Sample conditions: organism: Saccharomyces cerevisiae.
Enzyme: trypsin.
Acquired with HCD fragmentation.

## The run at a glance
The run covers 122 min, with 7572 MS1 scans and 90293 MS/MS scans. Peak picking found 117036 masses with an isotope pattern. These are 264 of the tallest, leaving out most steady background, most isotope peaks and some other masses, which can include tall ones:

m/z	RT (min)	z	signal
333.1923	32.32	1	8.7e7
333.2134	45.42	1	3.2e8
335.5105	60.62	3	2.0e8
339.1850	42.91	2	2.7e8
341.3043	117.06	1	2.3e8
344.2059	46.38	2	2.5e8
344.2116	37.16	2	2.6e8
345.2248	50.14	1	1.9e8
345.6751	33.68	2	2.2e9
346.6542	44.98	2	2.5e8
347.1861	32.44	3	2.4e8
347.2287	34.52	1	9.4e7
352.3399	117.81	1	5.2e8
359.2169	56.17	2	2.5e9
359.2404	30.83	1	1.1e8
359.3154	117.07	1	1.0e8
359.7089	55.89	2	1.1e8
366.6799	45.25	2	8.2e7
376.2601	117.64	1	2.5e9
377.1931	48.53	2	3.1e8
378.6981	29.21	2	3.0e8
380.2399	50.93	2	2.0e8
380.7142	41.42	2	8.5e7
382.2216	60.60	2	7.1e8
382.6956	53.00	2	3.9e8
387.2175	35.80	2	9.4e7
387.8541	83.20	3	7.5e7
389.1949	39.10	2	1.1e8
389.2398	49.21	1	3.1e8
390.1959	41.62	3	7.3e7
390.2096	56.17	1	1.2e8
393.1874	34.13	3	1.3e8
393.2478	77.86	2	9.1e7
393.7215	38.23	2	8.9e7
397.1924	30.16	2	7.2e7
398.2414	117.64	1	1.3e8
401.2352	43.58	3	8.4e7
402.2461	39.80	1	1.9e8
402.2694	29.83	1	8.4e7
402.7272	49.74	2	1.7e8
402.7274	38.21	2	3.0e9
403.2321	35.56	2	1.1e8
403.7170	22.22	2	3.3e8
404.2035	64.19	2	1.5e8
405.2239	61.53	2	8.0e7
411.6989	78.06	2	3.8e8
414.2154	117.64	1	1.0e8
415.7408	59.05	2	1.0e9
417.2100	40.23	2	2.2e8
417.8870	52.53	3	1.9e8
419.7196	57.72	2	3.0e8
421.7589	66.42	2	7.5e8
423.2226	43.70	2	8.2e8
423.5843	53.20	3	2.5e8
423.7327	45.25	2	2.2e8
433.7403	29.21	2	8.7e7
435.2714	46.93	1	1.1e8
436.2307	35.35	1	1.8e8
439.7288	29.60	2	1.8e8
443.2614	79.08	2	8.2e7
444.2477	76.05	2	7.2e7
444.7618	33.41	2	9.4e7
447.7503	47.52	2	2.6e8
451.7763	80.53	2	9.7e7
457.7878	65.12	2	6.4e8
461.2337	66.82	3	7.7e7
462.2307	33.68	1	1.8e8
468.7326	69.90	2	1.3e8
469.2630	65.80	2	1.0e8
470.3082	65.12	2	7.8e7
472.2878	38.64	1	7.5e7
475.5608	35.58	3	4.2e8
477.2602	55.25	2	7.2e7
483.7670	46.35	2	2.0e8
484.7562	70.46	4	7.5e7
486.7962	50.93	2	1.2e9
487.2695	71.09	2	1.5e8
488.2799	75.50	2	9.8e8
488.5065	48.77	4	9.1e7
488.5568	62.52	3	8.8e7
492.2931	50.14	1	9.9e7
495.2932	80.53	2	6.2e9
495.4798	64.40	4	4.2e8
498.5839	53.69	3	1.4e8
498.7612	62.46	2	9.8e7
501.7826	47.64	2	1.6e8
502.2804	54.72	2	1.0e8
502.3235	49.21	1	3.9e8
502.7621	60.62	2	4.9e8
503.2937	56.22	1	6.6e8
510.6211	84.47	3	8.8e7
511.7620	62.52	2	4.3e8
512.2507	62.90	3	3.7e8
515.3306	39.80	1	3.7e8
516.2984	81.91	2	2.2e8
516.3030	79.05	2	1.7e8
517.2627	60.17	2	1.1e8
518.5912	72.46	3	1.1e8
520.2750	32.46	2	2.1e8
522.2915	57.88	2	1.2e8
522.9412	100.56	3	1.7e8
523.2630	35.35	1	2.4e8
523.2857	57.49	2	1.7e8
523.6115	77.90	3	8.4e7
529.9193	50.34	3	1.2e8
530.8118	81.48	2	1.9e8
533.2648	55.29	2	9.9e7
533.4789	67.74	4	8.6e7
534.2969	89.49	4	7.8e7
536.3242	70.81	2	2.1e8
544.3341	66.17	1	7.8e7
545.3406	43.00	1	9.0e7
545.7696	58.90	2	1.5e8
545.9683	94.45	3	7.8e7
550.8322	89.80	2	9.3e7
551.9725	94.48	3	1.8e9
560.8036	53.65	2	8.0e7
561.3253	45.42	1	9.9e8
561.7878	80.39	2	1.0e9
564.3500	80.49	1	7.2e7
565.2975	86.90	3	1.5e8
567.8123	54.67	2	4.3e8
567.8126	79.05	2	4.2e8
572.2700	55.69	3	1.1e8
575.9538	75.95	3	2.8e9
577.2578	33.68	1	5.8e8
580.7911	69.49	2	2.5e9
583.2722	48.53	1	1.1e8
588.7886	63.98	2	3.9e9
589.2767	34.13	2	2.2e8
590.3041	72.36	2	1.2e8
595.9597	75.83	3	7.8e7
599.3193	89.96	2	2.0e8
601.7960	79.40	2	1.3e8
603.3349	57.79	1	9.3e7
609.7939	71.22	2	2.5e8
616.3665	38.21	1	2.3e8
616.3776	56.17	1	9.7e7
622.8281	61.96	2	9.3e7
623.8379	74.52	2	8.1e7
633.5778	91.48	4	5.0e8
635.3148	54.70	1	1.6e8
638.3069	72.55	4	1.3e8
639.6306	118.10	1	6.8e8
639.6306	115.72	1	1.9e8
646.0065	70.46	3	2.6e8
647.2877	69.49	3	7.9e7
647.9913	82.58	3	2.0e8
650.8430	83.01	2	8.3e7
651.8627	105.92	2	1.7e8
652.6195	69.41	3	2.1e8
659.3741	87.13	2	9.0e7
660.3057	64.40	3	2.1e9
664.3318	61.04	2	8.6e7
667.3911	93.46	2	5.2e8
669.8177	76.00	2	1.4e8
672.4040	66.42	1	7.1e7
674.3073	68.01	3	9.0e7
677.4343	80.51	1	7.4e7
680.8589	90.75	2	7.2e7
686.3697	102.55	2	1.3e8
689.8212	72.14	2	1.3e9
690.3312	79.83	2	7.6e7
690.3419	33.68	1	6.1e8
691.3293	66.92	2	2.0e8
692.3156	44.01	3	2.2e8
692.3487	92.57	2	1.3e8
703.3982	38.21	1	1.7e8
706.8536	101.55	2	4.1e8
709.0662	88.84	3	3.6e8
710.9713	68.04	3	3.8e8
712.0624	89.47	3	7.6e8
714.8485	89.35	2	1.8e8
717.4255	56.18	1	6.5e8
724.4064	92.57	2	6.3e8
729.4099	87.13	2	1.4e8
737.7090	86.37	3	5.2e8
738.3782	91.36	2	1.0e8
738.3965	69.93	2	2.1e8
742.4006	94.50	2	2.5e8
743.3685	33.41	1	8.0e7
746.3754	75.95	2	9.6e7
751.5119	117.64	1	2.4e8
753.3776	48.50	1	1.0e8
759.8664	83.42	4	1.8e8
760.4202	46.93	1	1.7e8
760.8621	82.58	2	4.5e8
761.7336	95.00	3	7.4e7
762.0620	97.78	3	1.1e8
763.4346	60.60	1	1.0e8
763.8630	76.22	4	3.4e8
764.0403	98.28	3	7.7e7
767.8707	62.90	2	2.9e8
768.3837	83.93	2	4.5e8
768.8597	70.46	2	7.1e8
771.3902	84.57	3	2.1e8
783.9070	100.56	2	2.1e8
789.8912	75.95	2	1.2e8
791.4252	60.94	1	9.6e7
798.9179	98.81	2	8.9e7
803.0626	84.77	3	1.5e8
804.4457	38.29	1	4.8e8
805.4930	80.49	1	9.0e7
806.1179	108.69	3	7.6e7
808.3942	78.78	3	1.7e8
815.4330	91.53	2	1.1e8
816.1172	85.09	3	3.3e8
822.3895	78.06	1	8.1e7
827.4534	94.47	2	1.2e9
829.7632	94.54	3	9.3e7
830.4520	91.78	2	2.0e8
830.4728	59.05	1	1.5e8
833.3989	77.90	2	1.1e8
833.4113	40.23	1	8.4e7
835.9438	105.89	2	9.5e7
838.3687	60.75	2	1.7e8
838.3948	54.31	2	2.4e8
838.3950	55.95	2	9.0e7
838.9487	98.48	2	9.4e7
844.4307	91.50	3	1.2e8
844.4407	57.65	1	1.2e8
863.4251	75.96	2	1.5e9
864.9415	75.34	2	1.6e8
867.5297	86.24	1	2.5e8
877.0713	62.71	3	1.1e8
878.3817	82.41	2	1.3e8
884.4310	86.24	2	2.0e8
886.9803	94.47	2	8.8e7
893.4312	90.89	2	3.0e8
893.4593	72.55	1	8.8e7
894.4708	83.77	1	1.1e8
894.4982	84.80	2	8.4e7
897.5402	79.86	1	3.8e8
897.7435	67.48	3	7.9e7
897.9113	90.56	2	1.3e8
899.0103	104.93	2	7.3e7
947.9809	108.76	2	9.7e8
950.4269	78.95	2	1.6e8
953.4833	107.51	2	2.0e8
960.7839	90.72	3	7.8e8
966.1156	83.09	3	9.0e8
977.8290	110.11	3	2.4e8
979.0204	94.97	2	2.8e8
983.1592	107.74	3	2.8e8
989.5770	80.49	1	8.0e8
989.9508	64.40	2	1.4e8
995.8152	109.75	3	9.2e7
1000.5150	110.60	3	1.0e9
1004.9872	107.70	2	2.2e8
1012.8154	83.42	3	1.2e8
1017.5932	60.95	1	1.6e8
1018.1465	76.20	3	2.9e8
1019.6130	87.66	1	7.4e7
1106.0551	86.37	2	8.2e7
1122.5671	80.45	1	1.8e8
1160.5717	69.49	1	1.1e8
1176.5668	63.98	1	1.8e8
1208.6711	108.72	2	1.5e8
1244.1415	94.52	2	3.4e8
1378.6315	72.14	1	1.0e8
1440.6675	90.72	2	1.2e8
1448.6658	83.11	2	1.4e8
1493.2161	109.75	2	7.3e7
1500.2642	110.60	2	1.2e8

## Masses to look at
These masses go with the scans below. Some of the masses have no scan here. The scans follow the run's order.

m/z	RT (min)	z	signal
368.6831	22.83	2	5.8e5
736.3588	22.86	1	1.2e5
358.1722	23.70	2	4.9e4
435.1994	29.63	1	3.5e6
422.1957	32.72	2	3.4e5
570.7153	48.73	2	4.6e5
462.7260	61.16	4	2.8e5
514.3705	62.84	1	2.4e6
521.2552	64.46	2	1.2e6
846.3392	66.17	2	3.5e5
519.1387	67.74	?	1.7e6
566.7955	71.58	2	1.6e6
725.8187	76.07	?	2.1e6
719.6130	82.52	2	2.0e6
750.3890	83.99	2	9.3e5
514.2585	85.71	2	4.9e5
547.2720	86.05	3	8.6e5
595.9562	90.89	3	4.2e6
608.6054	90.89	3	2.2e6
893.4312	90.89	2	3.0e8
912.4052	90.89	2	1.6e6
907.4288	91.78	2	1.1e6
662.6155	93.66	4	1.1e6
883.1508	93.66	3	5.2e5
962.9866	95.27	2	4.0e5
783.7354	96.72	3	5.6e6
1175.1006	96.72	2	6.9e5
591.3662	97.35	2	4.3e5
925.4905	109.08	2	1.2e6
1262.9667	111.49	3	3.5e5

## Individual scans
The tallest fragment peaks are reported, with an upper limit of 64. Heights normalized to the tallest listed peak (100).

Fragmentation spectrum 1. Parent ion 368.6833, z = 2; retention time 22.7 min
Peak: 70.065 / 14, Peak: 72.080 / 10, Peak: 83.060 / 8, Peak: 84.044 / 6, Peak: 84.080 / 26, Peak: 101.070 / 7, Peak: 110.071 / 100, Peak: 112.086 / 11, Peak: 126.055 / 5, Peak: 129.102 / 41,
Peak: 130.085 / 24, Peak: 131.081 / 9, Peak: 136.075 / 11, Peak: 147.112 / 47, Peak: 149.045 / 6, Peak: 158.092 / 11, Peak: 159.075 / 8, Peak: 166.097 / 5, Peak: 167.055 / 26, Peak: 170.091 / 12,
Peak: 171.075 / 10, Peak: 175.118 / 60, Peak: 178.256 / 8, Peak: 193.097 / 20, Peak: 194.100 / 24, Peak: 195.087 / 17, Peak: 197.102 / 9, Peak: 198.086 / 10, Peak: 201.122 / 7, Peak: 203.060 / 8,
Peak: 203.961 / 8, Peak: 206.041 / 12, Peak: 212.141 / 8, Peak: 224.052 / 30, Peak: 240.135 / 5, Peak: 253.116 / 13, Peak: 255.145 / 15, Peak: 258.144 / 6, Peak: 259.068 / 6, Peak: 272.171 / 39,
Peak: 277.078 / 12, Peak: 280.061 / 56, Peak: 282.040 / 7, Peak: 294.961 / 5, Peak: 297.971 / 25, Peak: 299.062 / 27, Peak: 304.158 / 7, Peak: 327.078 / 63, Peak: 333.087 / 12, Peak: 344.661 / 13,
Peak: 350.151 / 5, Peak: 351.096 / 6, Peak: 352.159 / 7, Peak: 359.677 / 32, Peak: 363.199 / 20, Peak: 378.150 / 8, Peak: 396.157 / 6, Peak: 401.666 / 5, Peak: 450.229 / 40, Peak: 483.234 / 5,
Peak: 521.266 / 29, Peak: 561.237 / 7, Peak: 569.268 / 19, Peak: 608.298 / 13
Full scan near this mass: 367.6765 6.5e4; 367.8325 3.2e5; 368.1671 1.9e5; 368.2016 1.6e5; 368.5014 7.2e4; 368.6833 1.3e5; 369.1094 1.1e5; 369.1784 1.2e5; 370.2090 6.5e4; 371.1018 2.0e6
Top candidate: QSASSTR
Conf.: secure, 98%
Peak identities: 175.12 is y1; 363.20 is y3; 450.23 is y4; 521.27 is y5; 608.30 is y6; 158.09 is y1-17; 198.09 is b2-18; 101.07 is a1; 359.68 is p-18^2; 84.04 is Imm-Q-17; 112.09 is Imm-R-17

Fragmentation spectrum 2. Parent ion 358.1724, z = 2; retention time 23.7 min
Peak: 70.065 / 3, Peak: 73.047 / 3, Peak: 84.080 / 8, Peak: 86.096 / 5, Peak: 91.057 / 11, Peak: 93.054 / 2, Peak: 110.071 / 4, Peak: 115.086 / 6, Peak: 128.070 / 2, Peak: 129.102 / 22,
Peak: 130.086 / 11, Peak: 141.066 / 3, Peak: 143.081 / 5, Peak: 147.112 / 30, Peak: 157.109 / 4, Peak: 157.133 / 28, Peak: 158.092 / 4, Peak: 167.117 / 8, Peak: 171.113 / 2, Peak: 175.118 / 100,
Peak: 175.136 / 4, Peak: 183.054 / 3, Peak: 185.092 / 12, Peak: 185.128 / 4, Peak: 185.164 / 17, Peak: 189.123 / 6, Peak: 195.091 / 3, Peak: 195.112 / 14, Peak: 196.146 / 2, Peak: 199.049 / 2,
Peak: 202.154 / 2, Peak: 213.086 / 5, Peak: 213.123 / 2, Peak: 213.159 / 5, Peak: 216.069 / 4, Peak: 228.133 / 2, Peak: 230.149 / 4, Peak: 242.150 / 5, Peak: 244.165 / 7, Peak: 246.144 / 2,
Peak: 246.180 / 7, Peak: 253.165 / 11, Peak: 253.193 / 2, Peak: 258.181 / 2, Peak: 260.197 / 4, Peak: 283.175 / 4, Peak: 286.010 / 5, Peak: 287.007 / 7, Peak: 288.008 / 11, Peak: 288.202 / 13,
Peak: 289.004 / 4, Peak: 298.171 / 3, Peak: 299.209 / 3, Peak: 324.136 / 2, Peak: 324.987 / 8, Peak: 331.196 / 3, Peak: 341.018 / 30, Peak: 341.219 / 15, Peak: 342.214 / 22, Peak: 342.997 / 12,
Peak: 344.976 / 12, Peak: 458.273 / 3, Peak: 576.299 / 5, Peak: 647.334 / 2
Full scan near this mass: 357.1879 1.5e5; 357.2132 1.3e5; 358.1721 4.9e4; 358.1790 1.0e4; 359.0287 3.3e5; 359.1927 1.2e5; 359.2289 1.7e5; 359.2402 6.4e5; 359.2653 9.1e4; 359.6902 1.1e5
Top candidate: unknown

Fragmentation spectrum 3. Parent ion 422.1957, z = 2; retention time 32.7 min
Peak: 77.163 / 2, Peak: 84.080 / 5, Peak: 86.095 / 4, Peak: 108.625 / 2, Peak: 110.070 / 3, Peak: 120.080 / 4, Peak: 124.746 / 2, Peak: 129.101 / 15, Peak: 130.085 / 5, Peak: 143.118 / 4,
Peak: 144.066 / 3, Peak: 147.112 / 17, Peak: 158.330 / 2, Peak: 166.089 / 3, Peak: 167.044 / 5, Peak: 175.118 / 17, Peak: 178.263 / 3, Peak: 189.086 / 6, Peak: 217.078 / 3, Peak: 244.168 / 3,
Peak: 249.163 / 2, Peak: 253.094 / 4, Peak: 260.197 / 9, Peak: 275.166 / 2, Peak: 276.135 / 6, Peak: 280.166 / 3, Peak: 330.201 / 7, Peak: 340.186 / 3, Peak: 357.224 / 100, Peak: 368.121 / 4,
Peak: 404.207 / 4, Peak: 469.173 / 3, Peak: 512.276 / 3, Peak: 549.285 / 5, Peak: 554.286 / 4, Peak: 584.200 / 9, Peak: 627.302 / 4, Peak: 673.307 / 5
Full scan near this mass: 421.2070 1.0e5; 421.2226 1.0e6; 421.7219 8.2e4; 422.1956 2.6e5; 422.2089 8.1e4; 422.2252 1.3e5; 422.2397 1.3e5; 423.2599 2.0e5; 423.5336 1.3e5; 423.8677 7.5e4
Top candidate: DTDHDLK
Conf.: probable, 95%
Peak identities: 147.11 is y1; 260.20 is y2; 512.28 is y4; 627.30 is y5; 217.08 is b2; 469.17 is b4; 584.20 is b5; 129.10 is y1-18; 130.09 is y1-17; 189.09 is a2; 84.08 is Imm-K-17; 86.10 is Imm-L/I; 110.07 is Imm-H

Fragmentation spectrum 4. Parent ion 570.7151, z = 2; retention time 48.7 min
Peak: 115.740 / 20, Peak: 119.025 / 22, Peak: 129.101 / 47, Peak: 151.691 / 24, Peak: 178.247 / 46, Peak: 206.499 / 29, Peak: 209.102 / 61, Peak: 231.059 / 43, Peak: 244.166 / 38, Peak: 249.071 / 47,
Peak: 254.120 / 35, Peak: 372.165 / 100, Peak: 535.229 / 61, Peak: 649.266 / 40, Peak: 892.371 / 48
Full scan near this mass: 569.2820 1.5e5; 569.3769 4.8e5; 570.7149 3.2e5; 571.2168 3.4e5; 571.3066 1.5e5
Top candidate: HAYYNQDDD
Conf.: secure, 99%
Peak identities: 249.07 is y2; 209.10 is b2; 372.17 is b3; 535.23 is b4; 649.27 is b5; 231.06 is y2-18

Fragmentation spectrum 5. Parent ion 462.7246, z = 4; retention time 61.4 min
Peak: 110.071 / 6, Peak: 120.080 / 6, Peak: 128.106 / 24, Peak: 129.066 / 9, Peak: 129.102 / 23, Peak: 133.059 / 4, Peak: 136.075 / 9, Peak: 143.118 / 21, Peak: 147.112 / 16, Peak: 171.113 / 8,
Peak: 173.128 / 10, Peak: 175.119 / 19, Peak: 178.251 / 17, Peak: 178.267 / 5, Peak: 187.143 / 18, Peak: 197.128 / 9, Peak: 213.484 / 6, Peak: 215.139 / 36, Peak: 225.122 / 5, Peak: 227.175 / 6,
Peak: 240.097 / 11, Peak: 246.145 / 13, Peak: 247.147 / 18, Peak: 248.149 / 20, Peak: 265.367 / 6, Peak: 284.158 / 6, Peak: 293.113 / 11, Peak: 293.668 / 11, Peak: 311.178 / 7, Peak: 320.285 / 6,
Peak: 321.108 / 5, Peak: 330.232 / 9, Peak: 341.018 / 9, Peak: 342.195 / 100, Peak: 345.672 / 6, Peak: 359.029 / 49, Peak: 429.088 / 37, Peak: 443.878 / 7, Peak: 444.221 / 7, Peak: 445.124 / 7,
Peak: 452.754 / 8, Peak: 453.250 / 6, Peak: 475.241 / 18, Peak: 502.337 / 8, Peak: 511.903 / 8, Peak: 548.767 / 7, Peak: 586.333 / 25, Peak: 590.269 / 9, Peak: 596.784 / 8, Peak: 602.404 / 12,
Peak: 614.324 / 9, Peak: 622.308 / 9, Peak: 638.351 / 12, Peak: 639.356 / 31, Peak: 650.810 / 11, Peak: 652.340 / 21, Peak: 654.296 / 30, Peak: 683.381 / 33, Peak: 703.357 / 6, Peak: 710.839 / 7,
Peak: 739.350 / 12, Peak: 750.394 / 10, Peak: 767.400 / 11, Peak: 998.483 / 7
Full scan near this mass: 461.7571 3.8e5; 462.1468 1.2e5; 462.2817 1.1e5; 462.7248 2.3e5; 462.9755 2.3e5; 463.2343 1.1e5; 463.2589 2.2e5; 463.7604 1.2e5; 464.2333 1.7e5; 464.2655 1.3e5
Top candidate: EQIGIDGHSHALDHYR
Conf.: secure, 99%
Peak identities: 175.12 is y1; 475.24 is y3; 590.27 is y4; 703.36 is y5; 998.48 is y8; 596.78 is y10^2; 654.30 is y11^2; 710.84 is y12^2; 739.35 is y13^2; 240.10 is b2-18; 110.07 is Imm-H; 136.08 is Imm-Y

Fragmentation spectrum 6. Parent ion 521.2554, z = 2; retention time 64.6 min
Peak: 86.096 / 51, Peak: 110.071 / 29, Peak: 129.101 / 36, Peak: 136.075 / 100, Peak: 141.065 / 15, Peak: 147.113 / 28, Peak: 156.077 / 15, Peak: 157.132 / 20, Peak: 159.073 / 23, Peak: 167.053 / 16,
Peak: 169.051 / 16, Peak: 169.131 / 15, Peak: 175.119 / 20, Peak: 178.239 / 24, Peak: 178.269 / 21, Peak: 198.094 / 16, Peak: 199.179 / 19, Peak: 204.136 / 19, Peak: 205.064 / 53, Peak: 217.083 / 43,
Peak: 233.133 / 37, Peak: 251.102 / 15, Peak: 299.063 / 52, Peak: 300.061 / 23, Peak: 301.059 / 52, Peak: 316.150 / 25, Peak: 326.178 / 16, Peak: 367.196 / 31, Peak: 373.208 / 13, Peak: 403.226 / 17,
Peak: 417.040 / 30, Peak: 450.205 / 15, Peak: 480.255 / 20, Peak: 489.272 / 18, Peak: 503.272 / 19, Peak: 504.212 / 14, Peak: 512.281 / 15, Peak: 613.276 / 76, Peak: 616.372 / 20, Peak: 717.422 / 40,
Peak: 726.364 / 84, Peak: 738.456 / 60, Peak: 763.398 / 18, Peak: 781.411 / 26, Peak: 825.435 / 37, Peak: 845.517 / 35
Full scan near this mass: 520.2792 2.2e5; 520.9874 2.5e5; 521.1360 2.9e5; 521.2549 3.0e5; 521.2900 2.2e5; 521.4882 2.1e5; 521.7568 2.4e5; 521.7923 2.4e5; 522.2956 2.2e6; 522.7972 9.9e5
Top candidate: TDVLYC[+71.0371]TR
Conf.: probable, 90%
Peak identities: 175.12 is y1; 450.21 is y3; 613.28 is y4; 726.36 is y5; 825.44 is y6; 217.08 is b2; 316.15 is b3; 86.10 is Imm-L/I; 136.08 is Imm-Y

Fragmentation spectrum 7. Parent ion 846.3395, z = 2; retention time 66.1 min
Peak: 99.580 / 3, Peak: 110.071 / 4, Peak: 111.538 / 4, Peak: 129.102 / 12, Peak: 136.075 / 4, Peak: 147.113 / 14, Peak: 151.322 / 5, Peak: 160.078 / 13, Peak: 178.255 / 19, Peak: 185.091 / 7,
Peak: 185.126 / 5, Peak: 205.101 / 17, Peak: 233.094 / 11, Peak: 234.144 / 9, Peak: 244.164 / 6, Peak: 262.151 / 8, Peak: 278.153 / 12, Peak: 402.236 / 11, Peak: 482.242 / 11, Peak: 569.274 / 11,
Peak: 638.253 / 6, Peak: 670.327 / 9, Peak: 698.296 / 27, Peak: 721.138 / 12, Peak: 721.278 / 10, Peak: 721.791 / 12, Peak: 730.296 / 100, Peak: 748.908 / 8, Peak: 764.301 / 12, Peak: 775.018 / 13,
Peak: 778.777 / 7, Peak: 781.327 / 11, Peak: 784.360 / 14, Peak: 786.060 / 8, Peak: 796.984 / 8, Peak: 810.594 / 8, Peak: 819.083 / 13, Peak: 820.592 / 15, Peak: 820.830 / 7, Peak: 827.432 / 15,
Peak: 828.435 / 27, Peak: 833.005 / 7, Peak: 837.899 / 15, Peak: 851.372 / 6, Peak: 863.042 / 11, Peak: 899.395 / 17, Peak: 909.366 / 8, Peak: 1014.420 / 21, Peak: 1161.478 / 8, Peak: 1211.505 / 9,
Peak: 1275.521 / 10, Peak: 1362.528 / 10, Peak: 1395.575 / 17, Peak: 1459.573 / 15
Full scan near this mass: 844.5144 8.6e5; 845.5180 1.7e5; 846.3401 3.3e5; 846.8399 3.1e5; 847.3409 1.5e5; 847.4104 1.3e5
Top candidate: MTPSNM[Oxidation]DDNTSGFMK
Conf.: secure, 99%
Peak identities: 147.11 is y1; 278.15 is y2; 482.24 is y4; 569.27 is y5; 670.33 is y6; 784.36 is y7; 899.40 is y8; 1014.42 is y9; 638.25 is y11^2; 1362.53 is y12; 1459.57 is y13; 730.30 is y13^2; 233.09 is b2; 129.10 is y1-18; 1211.51 is y11-64; 698.30 is y13-64^2; 721.79 is y13-17^2; 205.10 is a2; 185.09 is int. PS

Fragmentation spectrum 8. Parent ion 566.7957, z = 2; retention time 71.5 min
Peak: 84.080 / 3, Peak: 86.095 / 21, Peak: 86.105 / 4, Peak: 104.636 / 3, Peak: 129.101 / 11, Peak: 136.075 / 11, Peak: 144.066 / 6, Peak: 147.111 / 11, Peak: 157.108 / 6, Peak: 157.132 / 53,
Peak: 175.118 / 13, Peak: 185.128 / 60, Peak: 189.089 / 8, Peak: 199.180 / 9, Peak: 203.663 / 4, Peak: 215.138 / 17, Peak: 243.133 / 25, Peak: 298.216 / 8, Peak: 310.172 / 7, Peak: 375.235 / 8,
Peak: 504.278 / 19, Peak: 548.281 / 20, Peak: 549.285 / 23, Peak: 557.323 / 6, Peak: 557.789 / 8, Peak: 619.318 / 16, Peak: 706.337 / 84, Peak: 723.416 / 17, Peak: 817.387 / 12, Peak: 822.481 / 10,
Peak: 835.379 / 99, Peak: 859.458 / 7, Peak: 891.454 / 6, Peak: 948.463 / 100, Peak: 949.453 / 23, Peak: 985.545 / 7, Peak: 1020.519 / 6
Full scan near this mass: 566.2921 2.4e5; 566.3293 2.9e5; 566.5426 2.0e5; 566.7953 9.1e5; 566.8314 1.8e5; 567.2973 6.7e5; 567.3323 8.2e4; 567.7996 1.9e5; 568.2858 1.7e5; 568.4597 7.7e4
Top candidate: ALLESDESLR
Conf.: secure, 99%
Peak identities: 175.12 is y1; 375.24 is y3; 504.28 is y4; 706.34 is y6; 835.38 is y7; 948.46 is y8; 185.13 is b2; 298.22 is b3; 157.11 is y1-18; 157.13 is a2; 557.79 is p-18^2; 215.14 is int. LE-28; 243.13 is int. LE; 86.10 is Imm-L/I

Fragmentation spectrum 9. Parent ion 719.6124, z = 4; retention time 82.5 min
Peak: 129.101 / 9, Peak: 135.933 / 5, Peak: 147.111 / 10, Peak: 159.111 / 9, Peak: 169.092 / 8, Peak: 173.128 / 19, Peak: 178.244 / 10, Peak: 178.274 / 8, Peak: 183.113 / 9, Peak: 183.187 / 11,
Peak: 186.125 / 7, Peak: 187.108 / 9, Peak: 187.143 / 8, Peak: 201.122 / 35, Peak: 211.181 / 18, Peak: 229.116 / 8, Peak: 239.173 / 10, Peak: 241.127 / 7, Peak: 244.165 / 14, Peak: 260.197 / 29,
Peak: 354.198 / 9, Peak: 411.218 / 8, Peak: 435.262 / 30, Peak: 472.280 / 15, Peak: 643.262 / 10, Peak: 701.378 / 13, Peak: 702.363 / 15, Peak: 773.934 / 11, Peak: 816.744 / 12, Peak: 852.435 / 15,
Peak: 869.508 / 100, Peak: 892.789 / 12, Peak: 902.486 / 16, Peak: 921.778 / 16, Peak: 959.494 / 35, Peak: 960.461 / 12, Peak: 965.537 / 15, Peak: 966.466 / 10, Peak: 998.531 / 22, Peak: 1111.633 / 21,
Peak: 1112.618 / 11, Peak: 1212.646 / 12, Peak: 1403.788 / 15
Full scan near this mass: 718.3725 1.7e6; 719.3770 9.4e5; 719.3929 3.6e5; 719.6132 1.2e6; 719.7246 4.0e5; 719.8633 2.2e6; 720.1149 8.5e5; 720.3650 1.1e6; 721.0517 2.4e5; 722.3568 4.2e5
Top candidate: ISVESGGC[+71.0371]HGFQYNLTLEPATKPDIK
Conf.: uncertain, 60%
Peak identities: 147.11 is y1; 260.20 is y2; 472.28 is y4; 869.51 is y8; 435.26 is y8^2; 1111.63 is y10; 201.12 is b2; 129.10 is y1-18; 959.49 is y17-17^2; 183.11 is b2-18; 411.22 is b4-18; 173.13 is a2; 159.11 is int. SV-28; 187.11 is int. SV; 229.12 is int. VE

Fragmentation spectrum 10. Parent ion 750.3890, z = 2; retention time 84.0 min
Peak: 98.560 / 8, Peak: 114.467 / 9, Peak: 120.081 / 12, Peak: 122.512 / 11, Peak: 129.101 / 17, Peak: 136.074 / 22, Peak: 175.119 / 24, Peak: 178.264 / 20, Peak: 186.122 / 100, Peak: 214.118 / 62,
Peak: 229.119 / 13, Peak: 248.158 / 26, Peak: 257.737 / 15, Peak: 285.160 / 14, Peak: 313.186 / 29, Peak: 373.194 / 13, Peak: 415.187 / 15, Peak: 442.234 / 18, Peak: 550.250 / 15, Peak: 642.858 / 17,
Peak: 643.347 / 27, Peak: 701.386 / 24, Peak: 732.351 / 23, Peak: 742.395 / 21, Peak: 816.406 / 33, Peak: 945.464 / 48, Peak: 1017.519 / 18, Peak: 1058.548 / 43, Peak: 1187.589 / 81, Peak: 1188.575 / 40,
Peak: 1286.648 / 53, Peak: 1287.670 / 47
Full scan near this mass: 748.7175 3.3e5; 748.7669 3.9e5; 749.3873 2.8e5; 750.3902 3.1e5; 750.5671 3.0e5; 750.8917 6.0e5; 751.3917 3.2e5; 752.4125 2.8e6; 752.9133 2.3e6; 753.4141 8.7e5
Top candidate: NVVELEDVQEAVR
Conf.: secure, 99%
Peak identities: 175.12 is y1; 701.39 is y6; 945.46 is y8; 1058.55 is y9; 1187.59 is y10; 1286.65 is y11; 214.12 is b2; 313.19 is b3; 442.23 is b4; 186.12 is a2; 229.12 is int. VE

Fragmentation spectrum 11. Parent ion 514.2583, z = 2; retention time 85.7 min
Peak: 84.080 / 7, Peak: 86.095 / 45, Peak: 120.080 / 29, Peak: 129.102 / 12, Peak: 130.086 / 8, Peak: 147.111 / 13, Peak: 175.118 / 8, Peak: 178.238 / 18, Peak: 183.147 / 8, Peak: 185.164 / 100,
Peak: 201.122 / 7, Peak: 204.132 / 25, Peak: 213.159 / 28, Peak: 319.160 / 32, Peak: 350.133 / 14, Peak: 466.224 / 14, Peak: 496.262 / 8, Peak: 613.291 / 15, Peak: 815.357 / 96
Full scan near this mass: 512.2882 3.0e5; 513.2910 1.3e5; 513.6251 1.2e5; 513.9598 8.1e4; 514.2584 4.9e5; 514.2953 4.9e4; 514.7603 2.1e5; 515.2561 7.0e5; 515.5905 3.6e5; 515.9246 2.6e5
Top candidate: LVSDFFN[Deamidated]GK
Conf.: secure, 99%
Peak identities: 147.11 is y1; 204.13 is y2; 319.16 is y3; 466.22 is y4; 613.29 is y5; 815.36 is y7; 213.16 is b2; 129.10 is y1-18; 130.09 is y1-17; 185.16 is a2; 350.13 is int. SDF; 84.08 is Imm-K-17; 86.10 is Imm-L/I; 120.08 is Imm-F

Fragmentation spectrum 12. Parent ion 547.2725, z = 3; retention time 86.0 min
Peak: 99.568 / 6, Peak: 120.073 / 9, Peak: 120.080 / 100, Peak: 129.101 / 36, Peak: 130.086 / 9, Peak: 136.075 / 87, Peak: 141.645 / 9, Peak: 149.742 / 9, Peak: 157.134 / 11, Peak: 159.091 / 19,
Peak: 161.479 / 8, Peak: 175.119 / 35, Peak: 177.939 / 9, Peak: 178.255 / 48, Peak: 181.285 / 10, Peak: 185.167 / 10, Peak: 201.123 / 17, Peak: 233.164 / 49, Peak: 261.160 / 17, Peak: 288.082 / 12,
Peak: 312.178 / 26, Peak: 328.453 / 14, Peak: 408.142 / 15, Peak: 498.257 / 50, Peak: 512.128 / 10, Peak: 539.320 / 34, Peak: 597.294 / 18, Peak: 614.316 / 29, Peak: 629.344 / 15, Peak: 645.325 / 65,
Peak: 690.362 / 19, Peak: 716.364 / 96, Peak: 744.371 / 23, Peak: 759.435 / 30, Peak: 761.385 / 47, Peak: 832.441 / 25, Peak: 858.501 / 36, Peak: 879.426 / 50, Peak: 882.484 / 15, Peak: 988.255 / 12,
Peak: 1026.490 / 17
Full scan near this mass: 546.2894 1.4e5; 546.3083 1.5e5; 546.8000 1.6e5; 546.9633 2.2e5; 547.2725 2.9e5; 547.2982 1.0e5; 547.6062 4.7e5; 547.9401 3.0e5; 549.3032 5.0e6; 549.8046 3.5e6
Top candidate: KEVEQFYAFWHR
Conf.: secure, 99%
Peak identities: 175.12 is y1; 312.18 is y2; 498.26 is y3; 645.33 is y4; 716.36 is y5; 879.43 is y6; 1026.49 is y7; 614.32 is b5; 761.39 is b6; 597.29 is b5-17; 120.08 is Imm-F; 136.08 is Imm-Y; 159.09 is Imm-W

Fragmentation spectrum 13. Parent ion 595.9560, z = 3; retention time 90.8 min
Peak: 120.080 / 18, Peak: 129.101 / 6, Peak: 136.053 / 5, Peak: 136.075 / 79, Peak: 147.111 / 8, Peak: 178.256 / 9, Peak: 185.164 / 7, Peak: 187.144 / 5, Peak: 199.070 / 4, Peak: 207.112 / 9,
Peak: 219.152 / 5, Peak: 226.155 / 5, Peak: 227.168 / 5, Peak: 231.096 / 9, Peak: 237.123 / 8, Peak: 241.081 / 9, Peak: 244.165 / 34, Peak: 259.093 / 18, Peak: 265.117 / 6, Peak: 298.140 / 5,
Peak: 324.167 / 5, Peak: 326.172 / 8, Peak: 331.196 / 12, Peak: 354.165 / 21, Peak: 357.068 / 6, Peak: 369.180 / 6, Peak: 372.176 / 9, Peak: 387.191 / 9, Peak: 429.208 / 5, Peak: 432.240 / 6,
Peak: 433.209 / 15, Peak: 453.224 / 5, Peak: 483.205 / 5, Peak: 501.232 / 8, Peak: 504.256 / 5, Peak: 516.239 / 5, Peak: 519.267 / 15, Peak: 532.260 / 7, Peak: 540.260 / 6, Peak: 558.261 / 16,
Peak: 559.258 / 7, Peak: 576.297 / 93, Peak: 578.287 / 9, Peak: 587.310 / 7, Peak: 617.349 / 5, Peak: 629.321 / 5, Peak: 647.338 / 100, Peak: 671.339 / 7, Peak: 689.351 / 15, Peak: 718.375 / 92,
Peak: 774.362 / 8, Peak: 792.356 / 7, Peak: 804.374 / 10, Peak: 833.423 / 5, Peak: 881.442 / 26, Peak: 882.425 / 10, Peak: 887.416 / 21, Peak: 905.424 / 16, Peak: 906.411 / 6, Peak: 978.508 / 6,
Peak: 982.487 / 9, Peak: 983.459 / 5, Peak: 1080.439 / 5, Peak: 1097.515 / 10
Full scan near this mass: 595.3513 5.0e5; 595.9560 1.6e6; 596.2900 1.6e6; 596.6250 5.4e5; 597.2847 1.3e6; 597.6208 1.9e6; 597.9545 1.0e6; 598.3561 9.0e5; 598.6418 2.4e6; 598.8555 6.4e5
Top candidate: EEIFGLDTYAAGSTSPK
Conf.: secure, 99%
Peak identities: 147.11 is y1; 244.17 is y2; 331.20 is y3; 432.24 is y4; 519.27 is y5; 576.30 is y6; 647.34 is y7; 324.17 is y7^2; 718.38 is y8; 881.44 is y9; 982.49 is y10; 1097.52 is y11; 259.09 is b2; 372.18 is b3; 689.35 is b6; 804.37 is b7; 905.42 is b8; 129.10 is y1-18; 226.16 is y2-18; 629.32 is y7-18; 540.26 is y11-18^2; 241.08 is b2-18; 354.17 is b3-18; 501.23 is b4-18; 558.26 is b5-18; 671.34 is b6-18; 887.42 is b8-18; 231.10 is a2; 237.12 is int. TY-28; 265.12 is int. TY; 433.21 is int. FGLD; 120.08 is Imm-F; 136.08 is Imm-Y

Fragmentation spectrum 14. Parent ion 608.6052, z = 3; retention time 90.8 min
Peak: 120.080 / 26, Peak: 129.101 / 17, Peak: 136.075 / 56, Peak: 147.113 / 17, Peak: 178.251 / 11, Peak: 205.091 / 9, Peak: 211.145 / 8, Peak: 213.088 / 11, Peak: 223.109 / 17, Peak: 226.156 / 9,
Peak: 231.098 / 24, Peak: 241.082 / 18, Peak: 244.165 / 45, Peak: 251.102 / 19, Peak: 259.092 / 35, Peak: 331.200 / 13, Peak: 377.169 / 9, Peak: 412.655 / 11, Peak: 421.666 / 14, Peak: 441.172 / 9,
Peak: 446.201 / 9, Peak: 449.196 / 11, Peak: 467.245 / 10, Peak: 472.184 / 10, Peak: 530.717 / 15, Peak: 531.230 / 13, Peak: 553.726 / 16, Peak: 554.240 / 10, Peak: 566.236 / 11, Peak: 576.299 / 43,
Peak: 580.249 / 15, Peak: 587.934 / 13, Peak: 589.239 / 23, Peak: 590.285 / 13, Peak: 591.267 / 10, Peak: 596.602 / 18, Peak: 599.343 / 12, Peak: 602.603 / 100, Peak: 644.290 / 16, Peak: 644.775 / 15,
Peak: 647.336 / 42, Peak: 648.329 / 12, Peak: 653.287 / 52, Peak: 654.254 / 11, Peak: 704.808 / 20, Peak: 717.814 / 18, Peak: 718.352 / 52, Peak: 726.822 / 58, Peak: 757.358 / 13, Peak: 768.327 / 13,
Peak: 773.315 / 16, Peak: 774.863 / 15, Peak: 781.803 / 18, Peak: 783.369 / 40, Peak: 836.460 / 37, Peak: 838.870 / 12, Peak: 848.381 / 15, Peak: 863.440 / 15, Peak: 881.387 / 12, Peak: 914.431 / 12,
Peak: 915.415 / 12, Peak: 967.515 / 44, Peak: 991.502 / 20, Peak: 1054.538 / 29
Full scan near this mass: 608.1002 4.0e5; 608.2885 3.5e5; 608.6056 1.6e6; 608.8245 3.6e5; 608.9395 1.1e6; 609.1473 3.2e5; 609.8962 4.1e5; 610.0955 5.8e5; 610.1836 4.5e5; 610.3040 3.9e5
Relative to scan 13, this peptide measures about 37.95 Da heavier. Shared peaks include that scan's b2, y1, y2, y3, y6 and y7.
Top candidate: EEIFGLDTYAAGSTSPK, carrying a calcium ion in place of two protons (+37.947 Da) at an undetermined site
Conf.: probable, 90%
Peak identities: 147.11 is y1; 244.17 is y2; 331.20 is y3; 576.30 is y6; 647.34 is y7; 653.29 is y13^2; 726.82 is y14^2; 783.37 is y15^2; 259.09 is b2; 129.10 is y1-18; 226.16 is y2-18; 644.78 is y13-17^2; 717.81 is y14-18^2; 838.87 is y16-18^2; 241.08 is b2-18; 231.10 is a2; 602.60 is p-18^3; 120.08 is Imm-F; 136.08 is Imm-Y

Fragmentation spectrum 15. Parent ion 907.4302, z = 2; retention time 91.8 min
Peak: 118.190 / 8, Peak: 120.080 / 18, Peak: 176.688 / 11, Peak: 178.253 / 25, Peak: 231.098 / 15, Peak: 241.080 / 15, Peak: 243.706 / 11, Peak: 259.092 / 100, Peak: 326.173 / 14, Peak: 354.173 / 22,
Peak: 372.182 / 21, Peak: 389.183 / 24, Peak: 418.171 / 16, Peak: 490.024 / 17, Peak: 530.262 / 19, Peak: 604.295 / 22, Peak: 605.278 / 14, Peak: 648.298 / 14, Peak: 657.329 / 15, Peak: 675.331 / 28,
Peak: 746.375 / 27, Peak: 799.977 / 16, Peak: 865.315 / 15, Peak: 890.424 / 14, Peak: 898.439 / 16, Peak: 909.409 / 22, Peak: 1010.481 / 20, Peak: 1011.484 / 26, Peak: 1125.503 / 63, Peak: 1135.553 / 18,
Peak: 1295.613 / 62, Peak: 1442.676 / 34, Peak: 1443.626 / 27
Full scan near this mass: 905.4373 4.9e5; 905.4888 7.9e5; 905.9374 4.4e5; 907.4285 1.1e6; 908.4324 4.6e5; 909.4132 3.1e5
Top candidate: EEIFGLDTYAAGS[Formyl]TSPK
Conf.: outside chance, 35%
Lower-ranked matches: EEIFGLDTYAAGSTS[Formyl]PK, outside chance, 35%; EEIFGLDTYAAGST[Formyl]SPK, outside chance, 15%
Peak identities for the leading candidate: 604.30 is y6; 675.33 is y7; 746.38 is y8; 1010.48 is y10; 1125.50 is y11; 1295.61 is y13; 648.30 is y13^2; 1442.68 is y14; 259.09 is b2; 372.18 is b3; 657.33 is y7-18; 241.08 is b2-18; 231.10 is a2; 898.44 is p-18^2; 120.08 is Imm-F

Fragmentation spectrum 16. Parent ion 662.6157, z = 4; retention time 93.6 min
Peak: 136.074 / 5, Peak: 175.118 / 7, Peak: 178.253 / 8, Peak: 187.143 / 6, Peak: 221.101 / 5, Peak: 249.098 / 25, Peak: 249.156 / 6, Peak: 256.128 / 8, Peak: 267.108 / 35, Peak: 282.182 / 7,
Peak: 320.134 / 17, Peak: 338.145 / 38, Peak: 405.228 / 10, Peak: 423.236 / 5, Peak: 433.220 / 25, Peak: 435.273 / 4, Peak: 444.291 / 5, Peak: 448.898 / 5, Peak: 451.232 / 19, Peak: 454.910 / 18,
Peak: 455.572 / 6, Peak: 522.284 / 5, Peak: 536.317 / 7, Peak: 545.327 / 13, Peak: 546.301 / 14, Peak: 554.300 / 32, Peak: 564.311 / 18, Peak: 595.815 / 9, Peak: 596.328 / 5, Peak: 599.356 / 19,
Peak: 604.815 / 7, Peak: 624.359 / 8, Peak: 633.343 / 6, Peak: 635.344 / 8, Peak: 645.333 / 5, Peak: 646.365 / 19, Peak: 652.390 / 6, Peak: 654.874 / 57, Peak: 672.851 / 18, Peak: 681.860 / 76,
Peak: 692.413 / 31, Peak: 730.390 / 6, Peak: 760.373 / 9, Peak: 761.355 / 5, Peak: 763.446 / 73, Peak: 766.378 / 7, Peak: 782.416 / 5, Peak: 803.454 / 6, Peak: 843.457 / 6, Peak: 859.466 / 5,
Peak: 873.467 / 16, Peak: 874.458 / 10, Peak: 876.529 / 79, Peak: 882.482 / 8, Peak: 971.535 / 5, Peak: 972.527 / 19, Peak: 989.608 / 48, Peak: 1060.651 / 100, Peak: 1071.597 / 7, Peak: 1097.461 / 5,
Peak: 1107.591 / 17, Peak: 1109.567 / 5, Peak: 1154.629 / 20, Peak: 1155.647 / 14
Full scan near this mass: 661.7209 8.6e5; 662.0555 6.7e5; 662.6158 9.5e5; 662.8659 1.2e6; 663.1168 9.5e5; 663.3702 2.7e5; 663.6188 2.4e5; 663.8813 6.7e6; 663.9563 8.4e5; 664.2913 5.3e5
Top candidate: LYQFHAIVVTLPGTPQTEHLINR
Conf.: secure, 99%
Peak identities: 175.12 is y1; 652.39 is y5; 882.48 is y7; 1107.59 is y9; 554.30 is y9^2; 604.82 is y10^2; 633.34 is y11^2; 681.86 is y12^2; 454.91 is y12^3; 760.37 is b6; 873.47 is b7; 972.53 is b8; 1071.60 is b9; 595.82 is y10-18^2; 672.85 is y12-18^2; 971.54 is y18-17^2; 1154.63 is b10-18; 249.16 is a2; 256.13 is int. PGT; 136.07 is Imm-Y

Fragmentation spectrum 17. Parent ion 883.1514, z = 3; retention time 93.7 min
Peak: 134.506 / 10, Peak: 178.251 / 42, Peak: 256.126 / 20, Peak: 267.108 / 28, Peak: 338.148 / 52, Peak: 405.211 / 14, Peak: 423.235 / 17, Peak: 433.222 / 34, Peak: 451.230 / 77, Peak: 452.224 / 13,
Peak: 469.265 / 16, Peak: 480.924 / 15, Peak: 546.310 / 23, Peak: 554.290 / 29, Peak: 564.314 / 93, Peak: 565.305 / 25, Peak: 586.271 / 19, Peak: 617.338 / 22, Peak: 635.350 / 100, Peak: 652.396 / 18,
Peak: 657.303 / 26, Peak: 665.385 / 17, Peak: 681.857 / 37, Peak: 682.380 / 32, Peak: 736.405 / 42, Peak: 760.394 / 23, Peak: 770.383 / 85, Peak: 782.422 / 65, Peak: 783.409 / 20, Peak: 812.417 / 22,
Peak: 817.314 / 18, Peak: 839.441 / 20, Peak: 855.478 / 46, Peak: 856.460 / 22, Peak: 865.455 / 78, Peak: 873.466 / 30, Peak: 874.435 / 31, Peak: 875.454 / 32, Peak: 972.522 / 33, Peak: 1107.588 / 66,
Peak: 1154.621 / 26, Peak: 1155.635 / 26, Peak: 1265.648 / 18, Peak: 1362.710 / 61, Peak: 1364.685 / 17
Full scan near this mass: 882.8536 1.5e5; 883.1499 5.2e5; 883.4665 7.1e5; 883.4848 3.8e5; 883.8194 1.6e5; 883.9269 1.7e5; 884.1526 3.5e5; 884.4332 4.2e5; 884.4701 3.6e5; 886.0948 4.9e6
The same neutral mass as scan 16, in a different charge state and at about the same time. Shared peaks include that scan's b7, b8, y5, y9, y9^2 and y12^2.
Top candidate: LYQFHAIVVTLPGTPQTEHLINR
Conf.: probable, 90%
Peak identities: 652.40 is y5; 1107.59 is y9; 554.29 is y9^2; 1265.65 is y11; 1362.71 is y12; 681.86 is y12^2; 405.21 is b3; 873.47 is b7; 972.52 is b8; 865.46 is y7-17; 433.22 is y7-17^2; 1154.62 is b10-18; 1155.64 is b10-17; 256.13 is int. PGT

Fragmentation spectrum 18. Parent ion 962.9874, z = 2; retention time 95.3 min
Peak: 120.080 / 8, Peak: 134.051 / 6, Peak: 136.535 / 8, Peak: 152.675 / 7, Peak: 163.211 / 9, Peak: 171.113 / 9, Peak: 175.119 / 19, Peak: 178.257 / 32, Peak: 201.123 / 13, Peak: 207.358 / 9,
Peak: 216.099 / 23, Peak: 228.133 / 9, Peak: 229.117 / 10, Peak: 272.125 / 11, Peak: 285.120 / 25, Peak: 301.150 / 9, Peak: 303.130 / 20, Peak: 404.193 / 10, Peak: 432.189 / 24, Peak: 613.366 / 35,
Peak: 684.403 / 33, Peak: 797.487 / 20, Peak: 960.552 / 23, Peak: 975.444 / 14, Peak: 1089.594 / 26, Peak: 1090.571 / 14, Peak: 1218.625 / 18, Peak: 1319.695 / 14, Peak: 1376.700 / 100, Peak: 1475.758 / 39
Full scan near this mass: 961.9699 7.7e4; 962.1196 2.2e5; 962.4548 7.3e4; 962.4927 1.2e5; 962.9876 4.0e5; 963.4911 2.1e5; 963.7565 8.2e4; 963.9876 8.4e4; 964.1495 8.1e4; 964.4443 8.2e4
Top candidate: TNSFVGTEEYLAPEVIR
Conf.: probable, 95%
Peak identities: 175.12 is y1; 613.37 is y5; 684.40 is y6; 797.49 is y7; 960.55 is y8; 1089.59 is y9; 1218.63 is y10; 1319.70 is y11; 1376.70 is y12; 216.10 is b2; 303.13 is b3; 285.12 is b3-18; 432.19 is b4-18; 201.12 is int. EV-28; 229.12 is int. EV; 120.08 is Imm-F

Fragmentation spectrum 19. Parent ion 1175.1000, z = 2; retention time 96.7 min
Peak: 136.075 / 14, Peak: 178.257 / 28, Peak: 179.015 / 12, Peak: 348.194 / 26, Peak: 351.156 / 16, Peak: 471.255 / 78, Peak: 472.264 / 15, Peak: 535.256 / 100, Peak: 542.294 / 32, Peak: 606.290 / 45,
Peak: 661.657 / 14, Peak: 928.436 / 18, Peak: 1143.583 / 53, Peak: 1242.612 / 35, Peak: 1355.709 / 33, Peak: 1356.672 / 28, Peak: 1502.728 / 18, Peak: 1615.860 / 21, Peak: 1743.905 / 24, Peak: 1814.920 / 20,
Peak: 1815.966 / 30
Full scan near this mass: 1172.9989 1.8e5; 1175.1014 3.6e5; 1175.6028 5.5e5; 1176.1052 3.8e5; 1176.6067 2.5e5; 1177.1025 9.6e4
Top candidate: AIYIDQSHSLNLFLQAPSM[Oxidation]GK
Conf.: probable, 90%
Peak identities: 535.26 is y5; 606.29 is y6; 348.19 is b3; 928.44 is b8; 1242.61 is b11; 1355.71 is b12; 1615.86 is b14; 1743.91 is b15; 1814.92 is b16; 471.26 is y5-64; 542.29 is y6-64; 136.08 is Imm-Y

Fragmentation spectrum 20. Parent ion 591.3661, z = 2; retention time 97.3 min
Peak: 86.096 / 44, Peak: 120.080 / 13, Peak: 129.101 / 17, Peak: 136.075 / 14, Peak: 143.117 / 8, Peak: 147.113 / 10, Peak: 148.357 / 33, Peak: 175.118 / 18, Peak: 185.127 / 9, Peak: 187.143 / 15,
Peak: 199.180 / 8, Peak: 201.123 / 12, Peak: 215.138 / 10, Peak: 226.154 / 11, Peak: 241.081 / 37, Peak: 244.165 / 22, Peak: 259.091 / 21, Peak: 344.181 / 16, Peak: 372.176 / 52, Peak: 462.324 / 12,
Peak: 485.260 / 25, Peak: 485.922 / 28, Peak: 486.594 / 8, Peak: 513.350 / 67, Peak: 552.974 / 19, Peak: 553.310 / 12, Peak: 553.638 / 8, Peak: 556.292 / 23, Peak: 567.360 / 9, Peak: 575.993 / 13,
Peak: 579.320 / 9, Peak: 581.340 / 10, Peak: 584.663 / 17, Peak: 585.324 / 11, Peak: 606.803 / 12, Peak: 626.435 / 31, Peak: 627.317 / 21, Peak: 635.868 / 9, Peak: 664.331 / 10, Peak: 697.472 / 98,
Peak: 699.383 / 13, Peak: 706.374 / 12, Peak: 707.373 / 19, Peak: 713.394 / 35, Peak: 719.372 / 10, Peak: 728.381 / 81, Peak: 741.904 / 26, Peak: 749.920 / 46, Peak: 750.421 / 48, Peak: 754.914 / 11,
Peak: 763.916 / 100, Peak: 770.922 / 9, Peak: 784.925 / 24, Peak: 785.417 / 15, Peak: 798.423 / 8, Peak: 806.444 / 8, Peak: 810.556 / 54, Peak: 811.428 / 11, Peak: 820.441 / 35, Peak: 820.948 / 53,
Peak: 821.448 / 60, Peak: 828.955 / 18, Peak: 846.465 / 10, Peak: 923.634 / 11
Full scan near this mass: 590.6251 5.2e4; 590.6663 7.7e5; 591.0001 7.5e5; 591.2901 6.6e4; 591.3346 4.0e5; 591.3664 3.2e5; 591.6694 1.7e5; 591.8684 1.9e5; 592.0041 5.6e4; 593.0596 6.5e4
Top candidate: [Acetyl]-SELLAIPLKR
Conf.: secure, 99%
Peak identities: 175.12 is y1; 513.35 is y4; 626.44 is y5; 697.47 is y6; 810.56 is y7; 923.63 is y8; 462.32 is y8^2; 259.09 is b2; 372.18 is b3; 485.26 is b4; 556.29 is b5; 241.08 is b2-18; 344.18 is a3; 86.10 is Imm-L/I

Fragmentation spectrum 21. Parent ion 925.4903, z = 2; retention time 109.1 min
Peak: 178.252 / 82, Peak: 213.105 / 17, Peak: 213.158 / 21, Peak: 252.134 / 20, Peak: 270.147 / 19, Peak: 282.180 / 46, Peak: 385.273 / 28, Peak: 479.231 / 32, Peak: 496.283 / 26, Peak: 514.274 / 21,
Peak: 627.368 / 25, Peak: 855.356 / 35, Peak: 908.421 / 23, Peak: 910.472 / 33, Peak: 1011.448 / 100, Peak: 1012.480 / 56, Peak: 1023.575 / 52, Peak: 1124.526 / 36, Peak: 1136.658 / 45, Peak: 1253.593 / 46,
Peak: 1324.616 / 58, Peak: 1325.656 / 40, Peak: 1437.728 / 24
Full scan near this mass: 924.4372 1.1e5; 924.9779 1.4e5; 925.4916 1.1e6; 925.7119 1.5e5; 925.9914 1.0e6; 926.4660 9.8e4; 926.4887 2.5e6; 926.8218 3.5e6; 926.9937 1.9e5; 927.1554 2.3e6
Top candidate: VLSLLAELGVNFDC[+71.0371]ASK
Conf.: probable, 90%
Peak identities: 479.23 is y4; 855.36 is y7; 1011.45 is y9; 1124.53 is y10; 1253.59 is y11; 1324.62 is y12; 1437.73 is y13; 213.16 is b2; 282.18 is b3-18

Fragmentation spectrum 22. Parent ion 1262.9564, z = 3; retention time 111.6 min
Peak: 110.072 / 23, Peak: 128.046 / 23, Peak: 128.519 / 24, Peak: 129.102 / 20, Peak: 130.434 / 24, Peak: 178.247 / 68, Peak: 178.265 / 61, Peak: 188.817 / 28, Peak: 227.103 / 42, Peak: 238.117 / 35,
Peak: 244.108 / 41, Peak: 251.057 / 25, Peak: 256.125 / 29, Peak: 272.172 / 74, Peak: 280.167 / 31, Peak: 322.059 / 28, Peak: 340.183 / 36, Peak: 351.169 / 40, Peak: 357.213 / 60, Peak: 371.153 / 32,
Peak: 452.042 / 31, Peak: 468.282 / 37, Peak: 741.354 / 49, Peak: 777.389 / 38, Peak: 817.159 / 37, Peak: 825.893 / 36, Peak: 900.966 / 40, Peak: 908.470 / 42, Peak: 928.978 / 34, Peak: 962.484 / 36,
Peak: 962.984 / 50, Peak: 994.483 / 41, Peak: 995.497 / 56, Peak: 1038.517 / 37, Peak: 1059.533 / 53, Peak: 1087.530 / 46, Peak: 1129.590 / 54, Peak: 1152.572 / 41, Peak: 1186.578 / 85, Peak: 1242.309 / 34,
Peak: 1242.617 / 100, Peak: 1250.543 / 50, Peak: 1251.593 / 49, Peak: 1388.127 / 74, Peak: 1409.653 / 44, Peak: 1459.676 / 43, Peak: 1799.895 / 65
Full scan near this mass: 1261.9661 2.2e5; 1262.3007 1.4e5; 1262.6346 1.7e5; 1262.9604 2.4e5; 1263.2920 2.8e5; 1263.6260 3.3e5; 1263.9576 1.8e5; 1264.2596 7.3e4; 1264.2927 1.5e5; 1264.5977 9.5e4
Top candidate: GWGTPEIKPYQNLSLDPSAVVFHYAFELFEGM[Oxidation]K
Conf.: uncertain, 60%
Peak identities: 351.17 is y3; 994.48 is y17^2; 244.11 is b2; 741.35 is b7; 1799.90 is b16; 129.10 is y1-18; 1186.58 is y10-64; 962.48 is y17-64^2; 777.39 is b14-18^2; 110.07 is Imm-H; 962.98 is y17-64^2 M+1

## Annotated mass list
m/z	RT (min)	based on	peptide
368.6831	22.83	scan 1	QSASSTR
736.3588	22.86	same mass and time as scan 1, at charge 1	QSASSTR
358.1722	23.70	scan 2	unknown
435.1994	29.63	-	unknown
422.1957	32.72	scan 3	DTDHDLK
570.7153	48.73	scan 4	HAYYNQDDD
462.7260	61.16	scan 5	EQIGIDGHSHALDHYR
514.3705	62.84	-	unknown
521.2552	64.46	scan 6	TDVLYC[+71.0371]TR
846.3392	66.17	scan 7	MTPSNM[Oxidation]DDNTSGFMK
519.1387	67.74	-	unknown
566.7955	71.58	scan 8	ALLESDESLR
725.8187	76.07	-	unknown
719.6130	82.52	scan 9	ISVESGGC[+71.0371]HGFQYNLTLEPATKPDIK (uncertain)
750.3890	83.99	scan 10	NVVELEDVQEAVR
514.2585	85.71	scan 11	LVSDFFN[Deamidated]GK
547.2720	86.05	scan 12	KEVEQFYAFWHR
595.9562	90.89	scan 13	EEIFGLDTYAAGSTSPK
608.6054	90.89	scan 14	EEIFGLDTYAAGSTSPK and a calcium ion in place of two protons (+37.947 Da), position not fixed by the fragments
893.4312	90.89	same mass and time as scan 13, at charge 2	EEIFGLDTYAAGSTSPK
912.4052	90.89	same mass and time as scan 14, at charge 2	EEIFGLDTYAAGSTSPK with a calcium ion in place of two protons (+37.947 Da) (unlocalised)
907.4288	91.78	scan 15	EEIFGLDTYAAGS[Formyl]TSPK (site uncertain)
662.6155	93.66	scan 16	LYQFHAIVVTLPGTPQTEHLINR
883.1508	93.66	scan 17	LYQFHAIVVTLPGTPQTEHLINR
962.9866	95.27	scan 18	TNSFVGTEEYLAPEVIR
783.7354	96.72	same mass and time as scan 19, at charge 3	AIYIDQSHSLNLFLQAPSM[Oxidation]GK
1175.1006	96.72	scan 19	AIYIDQSHSLNLFLQAPSM[Oxidation]GK
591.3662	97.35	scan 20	[Acetyl]-SELLAIPLKR
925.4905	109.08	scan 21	VLSLLAELGVNFDC[+71.0371]ASK
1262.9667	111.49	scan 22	GWGTPEIKPYQNLSLDPSAVVFHYAFELFEGM[Oxidation]K (uncertain)